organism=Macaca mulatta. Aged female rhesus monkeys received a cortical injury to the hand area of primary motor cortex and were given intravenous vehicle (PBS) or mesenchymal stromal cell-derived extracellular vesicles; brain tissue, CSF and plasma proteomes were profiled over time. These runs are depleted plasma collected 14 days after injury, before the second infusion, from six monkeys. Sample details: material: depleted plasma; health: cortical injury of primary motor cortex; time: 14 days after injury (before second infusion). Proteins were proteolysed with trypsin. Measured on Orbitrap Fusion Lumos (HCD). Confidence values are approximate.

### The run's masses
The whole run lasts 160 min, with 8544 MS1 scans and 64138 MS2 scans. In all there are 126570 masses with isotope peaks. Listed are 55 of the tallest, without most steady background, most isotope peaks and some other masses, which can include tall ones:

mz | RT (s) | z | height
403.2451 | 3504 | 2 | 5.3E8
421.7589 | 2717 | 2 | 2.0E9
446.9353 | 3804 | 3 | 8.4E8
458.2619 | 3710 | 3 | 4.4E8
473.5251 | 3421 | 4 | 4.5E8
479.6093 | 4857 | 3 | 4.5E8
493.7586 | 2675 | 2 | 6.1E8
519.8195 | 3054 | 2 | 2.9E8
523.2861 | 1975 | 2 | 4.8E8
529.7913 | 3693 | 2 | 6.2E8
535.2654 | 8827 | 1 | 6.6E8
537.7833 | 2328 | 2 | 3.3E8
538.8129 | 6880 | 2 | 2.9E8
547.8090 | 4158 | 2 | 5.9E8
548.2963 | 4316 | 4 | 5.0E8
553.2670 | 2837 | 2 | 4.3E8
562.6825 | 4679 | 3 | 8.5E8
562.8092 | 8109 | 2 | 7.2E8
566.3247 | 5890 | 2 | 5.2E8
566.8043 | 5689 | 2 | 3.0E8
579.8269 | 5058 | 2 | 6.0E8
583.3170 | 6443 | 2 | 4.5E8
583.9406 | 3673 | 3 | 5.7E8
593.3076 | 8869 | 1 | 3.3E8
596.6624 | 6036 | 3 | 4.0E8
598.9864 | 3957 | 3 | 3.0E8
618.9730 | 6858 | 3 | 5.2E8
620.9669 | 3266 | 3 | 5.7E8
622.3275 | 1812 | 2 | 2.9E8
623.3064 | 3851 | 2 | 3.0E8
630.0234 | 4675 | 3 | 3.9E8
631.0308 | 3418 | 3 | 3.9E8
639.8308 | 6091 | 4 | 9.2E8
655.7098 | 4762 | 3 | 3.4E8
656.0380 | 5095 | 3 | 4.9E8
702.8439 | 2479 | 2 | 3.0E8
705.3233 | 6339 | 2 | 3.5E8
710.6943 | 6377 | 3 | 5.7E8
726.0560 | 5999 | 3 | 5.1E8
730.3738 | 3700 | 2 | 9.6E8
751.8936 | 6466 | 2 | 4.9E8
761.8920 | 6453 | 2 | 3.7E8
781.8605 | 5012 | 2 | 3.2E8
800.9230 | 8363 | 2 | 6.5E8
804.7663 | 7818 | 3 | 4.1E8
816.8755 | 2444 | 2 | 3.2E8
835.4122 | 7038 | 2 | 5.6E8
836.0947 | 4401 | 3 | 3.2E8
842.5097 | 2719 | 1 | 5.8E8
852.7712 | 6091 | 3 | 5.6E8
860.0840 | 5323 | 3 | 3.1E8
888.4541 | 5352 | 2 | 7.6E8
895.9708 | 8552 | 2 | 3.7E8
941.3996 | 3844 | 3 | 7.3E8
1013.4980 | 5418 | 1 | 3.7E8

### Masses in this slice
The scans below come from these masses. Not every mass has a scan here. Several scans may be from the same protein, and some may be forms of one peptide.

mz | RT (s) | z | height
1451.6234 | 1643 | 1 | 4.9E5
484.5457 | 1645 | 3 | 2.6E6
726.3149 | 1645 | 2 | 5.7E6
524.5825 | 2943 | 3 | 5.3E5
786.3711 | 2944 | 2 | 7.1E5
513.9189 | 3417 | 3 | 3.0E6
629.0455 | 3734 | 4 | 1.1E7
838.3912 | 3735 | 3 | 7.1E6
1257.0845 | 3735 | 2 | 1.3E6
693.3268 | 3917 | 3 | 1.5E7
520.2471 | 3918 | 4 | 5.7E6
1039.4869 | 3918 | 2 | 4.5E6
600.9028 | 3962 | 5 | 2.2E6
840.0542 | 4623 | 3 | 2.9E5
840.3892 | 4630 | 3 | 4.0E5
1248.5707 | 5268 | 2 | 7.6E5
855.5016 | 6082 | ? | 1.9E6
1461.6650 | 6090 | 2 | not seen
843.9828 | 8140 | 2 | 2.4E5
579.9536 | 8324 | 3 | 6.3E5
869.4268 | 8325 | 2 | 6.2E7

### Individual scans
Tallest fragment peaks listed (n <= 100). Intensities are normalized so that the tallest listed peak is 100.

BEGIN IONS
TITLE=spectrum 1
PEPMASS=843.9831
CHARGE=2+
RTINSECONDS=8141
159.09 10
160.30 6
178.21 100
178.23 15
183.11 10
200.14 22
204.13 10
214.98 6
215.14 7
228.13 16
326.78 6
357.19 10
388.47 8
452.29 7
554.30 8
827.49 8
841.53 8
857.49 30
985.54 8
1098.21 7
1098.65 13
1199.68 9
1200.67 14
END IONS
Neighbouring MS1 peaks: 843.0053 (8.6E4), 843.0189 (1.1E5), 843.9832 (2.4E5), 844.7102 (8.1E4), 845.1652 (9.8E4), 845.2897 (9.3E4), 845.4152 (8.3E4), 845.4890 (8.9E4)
Ions assigned:
- y8, 857.49
- a2, 200.14
- b2, 228.13
- y10, 1098.65
- b3-H2O, 357.19
- y2, 204.13
- imm. W, 159.09
- y11, 1199.68
- y9, 985.54
Shortlist:
1. QVFLTLQPTWVAVGK [90%]
Source protein: Intercellular adhesion molecule N-terminal domain-containing protein (EGK_08876, A0A8J8Y0H8)

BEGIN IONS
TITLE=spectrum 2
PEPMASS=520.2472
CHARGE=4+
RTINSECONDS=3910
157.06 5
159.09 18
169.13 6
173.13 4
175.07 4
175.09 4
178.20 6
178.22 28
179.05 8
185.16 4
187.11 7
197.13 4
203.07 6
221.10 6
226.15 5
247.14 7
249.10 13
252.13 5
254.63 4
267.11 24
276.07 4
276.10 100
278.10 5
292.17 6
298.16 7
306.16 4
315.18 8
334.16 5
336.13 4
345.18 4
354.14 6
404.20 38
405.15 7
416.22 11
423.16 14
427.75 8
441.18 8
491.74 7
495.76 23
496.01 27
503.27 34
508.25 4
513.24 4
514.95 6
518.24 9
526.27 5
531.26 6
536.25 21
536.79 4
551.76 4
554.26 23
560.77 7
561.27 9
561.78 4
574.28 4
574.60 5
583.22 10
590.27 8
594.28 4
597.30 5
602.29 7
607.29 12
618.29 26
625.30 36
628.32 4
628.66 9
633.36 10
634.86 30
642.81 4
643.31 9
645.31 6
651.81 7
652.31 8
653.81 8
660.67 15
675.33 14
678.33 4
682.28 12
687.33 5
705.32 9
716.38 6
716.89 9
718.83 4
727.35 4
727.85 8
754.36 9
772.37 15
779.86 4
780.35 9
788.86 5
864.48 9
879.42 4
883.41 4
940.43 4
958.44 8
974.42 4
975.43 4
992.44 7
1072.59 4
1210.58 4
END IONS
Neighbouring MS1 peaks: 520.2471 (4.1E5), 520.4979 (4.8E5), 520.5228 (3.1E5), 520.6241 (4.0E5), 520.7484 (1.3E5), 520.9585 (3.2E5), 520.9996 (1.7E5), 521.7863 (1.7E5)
Ions assigned:
- y2, 276.10
- y3, 404.20
- b6, 625.30
- y4, 503.27
- y5, 618.29
- b2, 267.11
- b5, 554.26
- b5-H2O, 536.25
- imm. W, 159.09
- b7, 772.37
- b4-H2O, 423.16
- b2-H2O, 249.10
- b6-H2O, 607.29
- KTDA internal, 416.22
- y10^2 iso1, 561.27
- y6, 705.32
- b7-H2O, 754.36
- y11^2, 653.81
- WK internal, 315.18
- b8, 958.44
- b4, 441.18
- y1, 179.05
- b11^2 iso1, 652.31
- y9, 992.44
- y10^2, 560.77
- b11^2, 651.81
- WKTD internal, 531.26
- b3, 354.14
- SD internal, 203.07
- FW internal, 334.16
- b12^2, 687.33
- a6, 597.30
- y4^2, 252.13
- KP internal, 226.15
- a5, 526.27
- SS-H2O internal, 157.06
- y9-H2O iso1, 975.43
- y9-H2O, 974.42
- SS internal, 175.07
- KTD internal, 345.18
- y12^2, 727.35
- b3-H2O, 336.13
- y12-NH3^2, 718.83
- y10-H2O^2, 551.76
- FW-CO internal, 306.16
- b12-H2O^2, 678.33
- b8-H2O, 940.43
- b11-H2O^2, 642.81
Shortlist:
1. EHSSLAFWKTDASDVKPC[Carbamidomethyl] [99%]
Source protein: Beta-2-glycoprotein 1 (EGK_08894, G7NJA8)

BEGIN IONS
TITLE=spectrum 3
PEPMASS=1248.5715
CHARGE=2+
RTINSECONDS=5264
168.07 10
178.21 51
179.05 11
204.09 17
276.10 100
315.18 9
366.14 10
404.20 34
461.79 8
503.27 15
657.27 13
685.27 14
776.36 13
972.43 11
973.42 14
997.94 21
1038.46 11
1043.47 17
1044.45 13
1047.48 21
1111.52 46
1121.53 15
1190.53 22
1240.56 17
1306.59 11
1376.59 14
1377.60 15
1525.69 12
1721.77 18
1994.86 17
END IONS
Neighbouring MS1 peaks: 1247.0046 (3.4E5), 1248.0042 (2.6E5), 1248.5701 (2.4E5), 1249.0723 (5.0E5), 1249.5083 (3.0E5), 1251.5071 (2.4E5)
Relative to scan 2, this peptide measures about 418.17 Da heavier. Shared peaks include scan 2's y1, y2, y3 and y4. Moved by the same mass: that scan's b2 to 685.27 (b5 here), b5 to 972.43 (b8 here), b6 to 1043.47 (b9 here), b7 to 1190.53 (b10 here), b8 to 1376.59 (b11 here).
Ions assigned:
- y2, 276.10
- y3, 404.20
- b10, 1190.53
- b9, 1043.47
- b11 iso1, 1377.60
- y4, 503.27
- b11, 1376.59
- b5, 685.27
- y7, 776.36
- y1, 179.05
- y11, 1306.59
- b8, 972.43
- b18-NH3^2, 1038.46
Shortlist:
1. C[Pyro-carbamidomethyl]FKEHSSLAFWKTDASDVKPC[Carbamidomethyl] [70%]
Source protein: Beta-2-glycoprotein 1 (EGK_08894, G7NJA8), if the peptide is right

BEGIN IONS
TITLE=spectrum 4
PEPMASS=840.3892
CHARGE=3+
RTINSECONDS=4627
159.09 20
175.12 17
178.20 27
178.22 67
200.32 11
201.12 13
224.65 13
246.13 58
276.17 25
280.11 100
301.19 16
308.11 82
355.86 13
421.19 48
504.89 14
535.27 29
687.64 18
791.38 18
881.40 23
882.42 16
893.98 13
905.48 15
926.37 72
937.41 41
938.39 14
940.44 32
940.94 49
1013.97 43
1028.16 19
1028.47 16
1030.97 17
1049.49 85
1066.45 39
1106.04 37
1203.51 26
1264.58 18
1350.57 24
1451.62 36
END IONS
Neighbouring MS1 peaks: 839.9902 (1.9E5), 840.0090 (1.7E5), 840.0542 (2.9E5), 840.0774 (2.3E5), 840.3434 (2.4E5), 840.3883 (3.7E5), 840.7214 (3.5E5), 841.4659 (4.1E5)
Ions assigned:
- a2, 280.11
- y18^2, 1049.49
- b2, 308.11
- y16^2 iso1, 940.94
- b3, 421.19
- y17^2, 1013.97
- y8, 937.41
- y9, 1066.45
- y19^2, 1106.04
- y12, 1451.62
- y16^2, 940.44
- y4, 535.27
- y10, 1203.51
- y11, 1350.57
- y15-NH3^2, 881.40
- b13^2, 791.38
- y1, 175.12
- AKT internal, 301.19
- IS internal, 201.12
Shortlist:
1. C[Carbamidomethyl]FLAFTQAKTFHEASEDC[Carbamidomethyl]ISR isolated at M+1 [99%]
Source protein: C-type lectin domain family 3 member B (CLEC3B, F6T0W5)

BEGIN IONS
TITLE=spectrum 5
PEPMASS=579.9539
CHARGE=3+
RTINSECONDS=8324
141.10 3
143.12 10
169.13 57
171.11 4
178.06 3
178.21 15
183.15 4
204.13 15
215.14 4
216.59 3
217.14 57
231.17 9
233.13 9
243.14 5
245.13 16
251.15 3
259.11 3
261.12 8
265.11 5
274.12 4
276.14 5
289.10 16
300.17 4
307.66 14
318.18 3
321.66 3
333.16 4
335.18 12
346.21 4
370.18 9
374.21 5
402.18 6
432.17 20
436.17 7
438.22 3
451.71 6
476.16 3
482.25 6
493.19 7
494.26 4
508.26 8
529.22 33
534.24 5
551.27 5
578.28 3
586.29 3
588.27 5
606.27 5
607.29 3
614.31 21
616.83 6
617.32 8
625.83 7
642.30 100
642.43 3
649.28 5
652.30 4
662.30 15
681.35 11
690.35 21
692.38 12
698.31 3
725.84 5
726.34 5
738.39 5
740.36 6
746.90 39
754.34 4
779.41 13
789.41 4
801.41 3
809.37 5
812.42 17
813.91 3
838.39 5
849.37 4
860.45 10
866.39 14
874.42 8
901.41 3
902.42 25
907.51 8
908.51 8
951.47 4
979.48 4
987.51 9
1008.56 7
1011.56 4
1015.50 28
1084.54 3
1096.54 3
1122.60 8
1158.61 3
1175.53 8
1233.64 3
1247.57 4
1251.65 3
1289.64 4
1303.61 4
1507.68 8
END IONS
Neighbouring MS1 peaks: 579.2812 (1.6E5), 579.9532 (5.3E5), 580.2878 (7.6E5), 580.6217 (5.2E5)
Ions assigned:
- b5, 642.30
- b4, 529.22
- b8, 1015.50
- b7, 902.42
- a5, 614.31
- b3, 432.17
- PYIC[Carbamidomethyl]Q internal, 662.30
- y2, 231.17
- a8, 987.51
- b6^2, 370.18
- b9, 1175.53
- a7, 874.42
- b8^2, 508.26
- b12, 1507.68
- C[Carbamidomethyl]QF internal, 436.17
- C[Carbamidomethyl]QFG internal, 493.19
- IC[Carbamidomethyl]Q internal, 402.18
- b7^2, 451.71
- PYIC[Carbamidomethyl] internal, 534.24
- b9^2, 588.27
- PYIC[Carbamidomethyl]QF internal, 809.37
- b4^2, 265.11
- b11^2 iso1, 726.34
- LPY internal, 374.21
- b11^2, 725.84
- b10, 1303.61
- b10^2, 652.30
- QFG internal, 333.16
- y13^2, 789.41
- b12^2, 754.34
- b5^2, 321.66
- y9, 1096.54
- FGI internal, 318.18
- b3^2, 216.59
Shortlist:
1. C[Carbamidomethyl]RDPLPYIC[Carbamidomethyl]QFGIV [99%]
Source protein: C-type lectin domain family 3 member B (CLEC3B, F6T0W5)

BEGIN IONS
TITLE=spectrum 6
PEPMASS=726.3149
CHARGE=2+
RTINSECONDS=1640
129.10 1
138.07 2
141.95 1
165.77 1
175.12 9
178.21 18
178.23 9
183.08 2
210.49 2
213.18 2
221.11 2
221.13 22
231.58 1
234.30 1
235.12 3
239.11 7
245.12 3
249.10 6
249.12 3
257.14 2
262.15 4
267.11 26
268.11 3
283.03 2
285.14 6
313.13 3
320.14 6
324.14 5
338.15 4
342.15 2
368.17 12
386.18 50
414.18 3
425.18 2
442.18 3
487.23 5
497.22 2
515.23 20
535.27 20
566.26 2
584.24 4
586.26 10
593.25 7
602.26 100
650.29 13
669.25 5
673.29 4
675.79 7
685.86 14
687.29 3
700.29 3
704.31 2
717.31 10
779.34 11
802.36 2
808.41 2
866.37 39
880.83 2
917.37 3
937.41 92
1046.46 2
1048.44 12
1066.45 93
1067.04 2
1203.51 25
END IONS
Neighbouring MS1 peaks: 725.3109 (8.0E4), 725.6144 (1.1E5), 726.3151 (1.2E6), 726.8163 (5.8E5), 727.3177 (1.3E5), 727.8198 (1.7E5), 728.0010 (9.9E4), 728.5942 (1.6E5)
Ions assigned:
- y10^2, 602.26
- y9, 1066.45
- y8, 937.41
- b3, 386.18
- y7, 866.37
- HE internal, 267.11
- y10, 1203.51
- a2, 221.13
- y4, 535.27
- b4, 515.23
- y5, 650.29
- y9-H2O, 1048.44
- b3-H2O, 368.17
- y6, 779.34
- precursor-H2O^2, 717.31
- b5, 586.26
- y1, 175.12
- y10-H2O^2, 593.25
- y11^2, 675.79
- HE-CO internal, 239.11
- HE-H2O internal, 249.10
- FH internal, 285.14
- HEA-H2O internal, 320.14
- a4, 487.23
- y2, 262.15
- b6, 673.29
- HEA internal, 338.15
- b2, 249.12
- FHE internal, 414.18
- b8, 917.37
- y2-NH3, 245.12
- HEAS internal, 425.18
- b4-H2O, 497.22
Shortlist:
1. TFHEASEDC[Carbamidomethyl]ISR [99%]
Source protein: C-type lectin domain family 3 member B (CLEC3B, F6T0W5)

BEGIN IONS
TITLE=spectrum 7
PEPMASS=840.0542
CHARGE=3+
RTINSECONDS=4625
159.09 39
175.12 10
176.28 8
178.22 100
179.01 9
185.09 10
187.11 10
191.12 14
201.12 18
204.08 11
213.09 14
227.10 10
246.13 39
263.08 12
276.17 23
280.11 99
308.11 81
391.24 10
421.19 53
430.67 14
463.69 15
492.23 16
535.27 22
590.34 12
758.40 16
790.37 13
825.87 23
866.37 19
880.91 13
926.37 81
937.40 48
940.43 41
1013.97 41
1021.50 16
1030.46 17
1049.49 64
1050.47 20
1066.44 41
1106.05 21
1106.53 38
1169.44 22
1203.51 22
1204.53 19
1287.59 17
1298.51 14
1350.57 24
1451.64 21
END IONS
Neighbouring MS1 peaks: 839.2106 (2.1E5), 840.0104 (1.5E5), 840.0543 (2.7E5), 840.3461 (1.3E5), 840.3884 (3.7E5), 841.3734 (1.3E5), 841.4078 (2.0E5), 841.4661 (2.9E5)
Against scan 6, this peptide measures about 1066.53 Da heavier. Recurring here: that scan's y1, y4, y7, y8, y9 and y10.
Ions assigned:
- a2, 280.11
- b2, 308.11
- y18^2, 1049.49
- b3, 421.19
- y8, 937.40
- y9, 1066.44
- y16^2, 940.43
- y17^2, 1013.97
- y11, 1350.57
- y14^2, 825.87
- y4, 535.27
- y10, 1203.51
- y12, 1451.64
- y19^2, 1106.05
- y7, 866.37
- IS internal, 201.12
- b4, 492.23
- y13^2, 790.37
- y15-H2O^2, 880.91
- y1, 175.12
Shortlist:
1. C[Carbamidomethyl]FLAFTQAKTFHEASEDC[Carbamidomethyl]ISR [99%]
Source protein: C-type lectin domain family 3 member B (CLEC3B, F6T0W5)

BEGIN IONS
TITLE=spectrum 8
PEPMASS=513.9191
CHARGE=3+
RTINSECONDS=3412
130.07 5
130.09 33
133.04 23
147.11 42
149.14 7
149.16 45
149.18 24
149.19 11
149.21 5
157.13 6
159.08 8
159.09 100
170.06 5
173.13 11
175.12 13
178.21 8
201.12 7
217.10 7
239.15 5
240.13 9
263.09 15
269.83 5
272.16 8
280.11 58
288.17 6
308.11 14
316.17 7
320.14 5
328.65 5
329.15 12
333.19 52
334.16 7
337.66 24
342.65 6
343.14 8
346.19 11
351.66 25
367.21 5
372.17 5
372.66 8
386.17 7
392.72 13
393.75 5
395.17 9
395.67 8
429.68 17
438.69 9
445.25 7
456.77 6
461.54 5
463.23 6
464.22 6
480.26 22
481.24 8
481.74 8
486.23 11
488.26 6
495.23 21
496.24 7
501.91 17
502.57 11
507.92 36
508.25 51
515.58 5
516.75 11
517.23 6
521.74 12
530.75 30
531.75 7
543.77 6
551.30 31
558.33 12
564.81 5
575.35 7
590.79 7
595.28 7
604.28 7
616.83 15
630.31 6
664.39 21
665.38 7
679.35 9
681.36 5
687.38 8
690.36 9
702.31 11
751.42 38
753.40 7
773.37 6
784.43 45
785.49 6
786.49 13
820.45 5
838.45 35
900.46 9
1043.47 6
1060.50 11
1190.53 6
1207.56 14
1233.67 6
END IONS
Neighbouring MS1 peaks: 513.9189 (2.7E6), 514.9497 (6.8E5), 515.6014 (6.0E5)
Ions assigned:
- imm. W, 159.09
- a2, 280.11
- y2, 333.19
- precursor-NH3^3, 508.25
- y1, 147.11
- y6, 751.42
- precursor-H2O^3, 507.92
- y7, 838.45
- y1-NH3, 130.09
- y4, 551.30
- b9^2, 530.75
- b5^2, 351.66
- a1, 133.04
- y3, 480.26
- y5, 664.39
- b8^2, 495.23
- b7-H2O^2, 429.68
- y10^2, 616.83
- b10, 1207.56
- b2, 308.11
- b9-H2O^2, 521.74
- b8-H2O^2, 486.23
- SL-CO internal, 173.13
- b9, 1060.50
- b5, 702.31
- b7^2, 438.69
- y11^2, 690.36
- b5-NH3^2, 343.14
- SLA internal, 272.16
- b10-H2O^2, 595.28
- SL internal, 201.12
- FW internal, 334.16
- y2-NH3, 316.17
- b10^2, 604.28
- b6-H2O^2, 386.17
- y8^2, 488.26
- y9-H2O^2, 543.77
- b10-NH3, 1190.53
- b9-NH3, 1043.47
- b5-H2O^2, 342.65
- y6-H2O^2, 367.21
- y11-H2O^2, 681.36
Shortlist:
1. C[Carbamidomethyl]FKEHSSLAFWK [99%]
Source protein: Beta-2-glycoprotein 1 (EGK_08894, G7NJA8)

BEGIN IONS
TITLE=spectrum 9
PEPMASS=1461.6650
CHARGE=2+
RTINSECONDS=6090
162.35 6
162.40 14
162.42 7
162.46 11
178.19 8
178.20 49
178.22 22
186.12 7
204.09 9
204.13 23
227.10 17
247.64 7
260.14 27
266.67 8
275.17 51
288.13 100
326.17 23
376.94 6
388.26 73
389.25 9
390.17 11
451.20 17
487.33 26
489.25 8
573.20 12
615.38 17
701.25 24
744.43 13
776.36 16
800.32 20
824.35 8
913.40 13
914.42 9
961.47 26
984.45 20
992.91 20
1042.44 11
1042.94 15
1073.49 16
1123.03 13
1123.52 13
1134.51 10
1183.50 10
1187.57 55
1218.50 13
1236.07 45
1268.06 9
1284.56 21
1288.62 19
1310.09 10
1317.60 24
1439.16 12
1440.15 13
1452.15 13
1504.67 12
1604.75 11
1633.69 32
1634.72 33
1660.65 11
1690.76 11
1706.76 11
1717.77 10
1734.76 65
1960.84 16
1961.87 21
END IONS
Ions assigned: nothing assigned
Shortlist: no reliable match

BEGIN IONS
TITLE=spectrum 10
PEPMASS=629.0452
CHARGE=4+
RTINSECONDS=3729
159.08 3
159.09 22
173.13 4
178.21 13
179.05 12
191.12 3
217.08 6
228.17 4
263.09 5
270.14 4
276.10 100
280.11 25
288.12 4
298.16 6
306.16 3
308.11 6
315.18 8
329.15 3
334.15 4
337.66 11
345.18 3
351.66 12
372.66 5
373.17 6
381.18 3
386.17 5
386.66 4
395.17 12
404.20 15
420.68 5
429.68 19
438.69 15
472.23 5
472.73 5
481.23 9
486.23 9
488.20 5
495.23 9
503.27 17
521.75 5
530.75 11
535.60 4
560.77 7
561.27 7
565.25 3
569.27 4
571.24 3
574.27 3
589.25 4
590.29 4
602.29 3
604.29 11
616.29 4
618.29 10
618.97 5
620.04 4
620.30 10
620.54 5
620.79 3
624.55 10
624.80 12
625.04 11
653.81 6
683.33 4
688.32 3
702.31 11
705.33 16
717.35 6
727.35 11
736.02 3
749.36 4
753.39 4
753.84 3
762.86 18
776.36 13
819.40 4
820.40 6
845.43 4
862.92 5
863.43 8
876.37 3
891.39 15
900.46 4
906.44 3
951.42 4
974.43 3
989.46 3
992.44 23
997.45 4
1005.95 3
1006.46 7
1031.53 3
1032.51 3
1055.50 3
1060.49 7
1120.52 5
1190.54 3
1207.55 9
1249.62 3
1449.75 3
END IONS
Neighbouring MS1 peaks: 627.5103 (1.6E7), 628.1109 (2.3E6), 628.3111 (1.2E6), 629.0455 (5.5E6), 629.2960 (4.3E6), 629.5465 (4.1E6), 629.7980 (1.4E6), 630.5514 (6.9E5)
Compared with scan 2, this peptide measures about 435.19 Da heavier. Recurring here: that scan's y3, y4, y5, y6, y9, y10^2, y11^2 and y12^2. Shifted by that mass: that scan's b2 to 702.31 (b5 here), b4 to 876.37 (b7 here), b6 to 1060.49 (b9 here), b7 to 1207.55 (b10 here).
Ions assigned:
- y2, 276.10
- a2, 280.11
- y9, 992.44
- imm. W, 159.09
- b7-H2O^2, 429.68
- y13^2, 762.86
- y4, 503.27
- y6, 705.33
- y8, 891.39
- b7^2, 438.69
- y3, 404.20
- y7, 776.36
- b6^2, 395.17
- b5^2, 351.66
- precursor-NH3^4, 624.80
- y1, 179.05
- b5, 702.31
- b9^2, 530.75
- precursor-NH3^4 iso1, 625.04
- b10^2, 604.29
- y12^2, 727.35
- precursor-H2O^4, 624.55
- y5, 618.29
- b8-H2O^2, 486.23
- b8^2, 495.23
- b10, 1207.55
- y15^2 iso1, 863.43
- WK internal, 315.18
- y10^2 iso1, 561.27
- y10^2, 560.77
- b9, 1060.49
- b17^2 iso1, 1006.46
- y11^2, 653.81
- ASDV internal, 373.17
- b2, 308.11
- TD internal, 217.08
- b9-H2O^2, 521.75
- b6-H2O^2, 386.17
- y15^2, 862.92
- y14^2, 819.40
- b6-NH3^2, 386.66
- b17-NH3^2, 997.45
- FW internal, 334.15
- VK internal, 228.17
- TDA internal, 288.12
- b4, 565.25
- b7, 876.37
- y9-H2O, 974.43
- b10-NH3, 1190.54
- b18^2, 1055.50
- FW-CO internal, 306.16
- KTD internal, 345.18
- y16^2, 906.44
- b11-H2O^2, 688.32
- b17^2, 1005.95
- y19^3, 736.02
- AS internal, 159.08
Shortlist:
1. C[Carbamidomethyl]FKEHSSLAFWKTDASDVKPC[Carbamidomethyl] [99%]
Source protein: Beta-2-glycoprotein 1 (EGK_08894, G7NJA8)

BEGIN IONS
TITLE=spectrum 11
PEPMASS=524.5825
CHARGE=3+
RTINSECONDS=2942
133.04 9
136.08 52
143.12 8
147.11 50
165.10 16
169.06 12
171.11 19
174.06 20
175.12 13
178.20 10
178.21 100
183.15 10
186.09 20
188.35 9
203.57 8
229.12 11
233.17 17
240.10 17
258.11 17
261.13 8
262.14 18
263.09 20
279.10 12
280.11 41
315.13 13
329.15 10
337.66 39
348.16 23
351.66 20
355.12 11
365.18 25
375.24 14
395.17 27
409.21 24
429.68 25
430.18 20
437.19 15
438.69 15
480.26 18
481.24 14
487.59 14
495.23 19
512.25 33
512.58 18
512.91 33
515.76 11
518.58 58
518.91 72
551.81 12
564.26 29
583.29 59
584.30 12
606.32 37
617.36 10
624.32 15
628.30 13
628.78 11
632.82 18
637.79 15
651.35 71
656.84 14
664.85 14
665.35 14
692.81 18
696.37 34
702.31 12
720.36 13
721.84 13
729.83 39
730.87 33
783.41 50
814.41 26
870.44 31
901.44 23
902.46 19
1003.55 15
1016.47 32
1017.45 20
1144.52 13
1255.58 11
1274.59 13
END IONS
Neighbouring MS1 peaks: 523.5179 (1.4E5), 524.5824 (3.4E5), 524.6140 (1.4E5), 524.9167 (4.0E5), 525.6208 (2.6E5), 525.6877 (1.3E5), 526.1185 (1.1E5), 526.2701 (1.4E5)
Relative to scan 8, this peptide measures about 31.99 Da heavier. The peaks in common include that scan's b5, b5^2, b7^2, b8^2 and y1. Shifted by that mass: scan 8's y2 to 365.18, y3 to 512.25, y4 to 583.29, y5 to 696.37, y6 to 783.41.
Ions assigned:
- precursor-NH3^3, 518.91
- y4, 583.29
- precursor-H2O^3, 518.58
- y1, 147.11
- y6, 783.41
- a2, 280.11
- y5, 696.37
- y3, 512.25
- y7, 870.44
- b6^2, 395.17
- y2, 365.18
- b7-H2O^2, 429.68
- y2-NH3, 348.16
- b7-NH3^2, 430.18
- b5^2, 351.66
- b8^2, 495.23
- y10^2, 632.82
- b7^2, 438.69
- b5, 702.31
- a1, 133.04
Shortlist:
1. C[Carbamidomethyl]FKEHSSLAFW[Dioxidation]K [90%]
Source protein: Beta-2-glycoprotein 1 (EGK_08894, G7NJA8)

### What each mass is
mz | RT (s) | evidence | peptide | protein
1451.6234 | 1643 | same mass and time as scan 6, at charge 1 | TFHEASEDC[Carbamidomethyl]ISR | CLEC3B
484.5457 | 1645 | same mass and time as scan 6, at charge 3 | TFHEASEDC[Carbamidomethyl]ISR | CLEC3B
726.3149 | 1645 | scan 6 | TFHEASEDC[Carbamidomethyl]ISR | CLEC3B
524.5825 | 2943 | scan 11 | C[Carbamidomethyl]FKEHSSLAFW[Dioxidation]K | Beta-2-glycoprotein 1 (G7NJA8)
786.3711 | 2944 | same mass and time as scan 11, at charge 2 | C[Carbamidomethyl]FKEHSSLAFW[Dioxidation]K | Beta-2-glycoprotein 1 (G7NJA8)
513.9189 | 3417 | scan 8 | C[Carbamidomethyl]FKEHSSLAFWK | Beta-2-glycoprotein 1 (G7NJA8)
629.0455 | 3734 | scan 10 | C[Carbamidomethyl]FKEHSSLAFWKTDASDVKPC[Carbamidomethyl] | Beta-2-glycoprotein 1 (G7NJA8)
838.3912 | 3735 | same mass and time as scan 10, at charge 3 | C[Carbamidomethyl]FKEHSSLAFWKTDASDVKPC[Carbamidomethyl] | Beta-2-glycoprotein 1 (G7NJA8)
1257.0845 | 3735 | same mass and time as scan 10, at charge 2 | C[Carbamidomethyl]FKEHSSLAFWKTDASDVKPC[Carbamidomethyl] | Beta-2-glycoprotein 1 (G7NJA8)
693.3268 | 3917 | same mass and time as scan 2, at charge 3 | EHSSLAFWKTDASDVKPC[Carbamidomethyl] | Beta-2-glycoprotein 1 (G7NJA8)
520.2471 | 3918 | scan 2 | EHSSLAFWKTDASDVKPC[Carbamidomethyl] | Beta-2-glycoprotein 1 (G7NJA8)
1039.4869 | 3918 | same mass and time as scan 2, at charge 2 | EHSSLAFWKTDASDVKPC[Carbamidomethyl] | Beta-2-glycoprotein 1 (G7NJA8)
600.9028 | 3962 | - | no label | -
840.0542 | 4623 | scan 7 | C[Carbamidomethyl]FLAFTQAKTFHEASEDC[Carbamidomethyl]ISR | CLEC3B
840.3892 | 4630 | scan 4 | C[Carbamidomethyl]FLAFTQAKTFHEASEDC[Carbamidomethyl]ISR isolated at M+1 | CLEC3B
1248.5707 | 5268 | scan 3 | C[Pyro-carbamidomethyl]FKEHSSLAFWKTDASDVKPC[Carbamidomethyl] (uncertain) | Beta-2-glycoprotein 1 (G7NJA8), if the peptide is right
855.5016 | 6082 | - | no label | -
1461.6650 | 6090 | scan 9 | no label | -
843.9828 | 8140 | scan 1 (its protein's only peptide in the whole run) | QVFLTLQPTWVAVGK | Intercellular adhesion molecule N-terminal domain-containing protein (A0A8J8Y0H8) (rests on one peptide)
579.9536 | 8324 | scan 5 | C[Carbamidomethyl]RDPLPYIC[Carbamidomethyl]QFGIV | CLEC3B
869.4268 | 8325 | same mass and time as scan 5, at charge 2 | C[Carbamidomethyl]RDPLPYIC[Carbamidomethyl]QFGIV | CLEC3B

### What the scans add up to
- Scans 2, 8, 10 and 11: 3 peptides of Beta-2-glycoprotein 1 (EGK_08894, G7NJA8). These scans cover residues 325-345 of its 345 residues. Scan 3 may belong here too.
- Scans 4, 5, 6 and 7: 3 peptides of C-type lectin domain family 3 member B (CLEC3B, F6T0W5). These scans cover residues 81-101 and 189-202 of its 202 residues.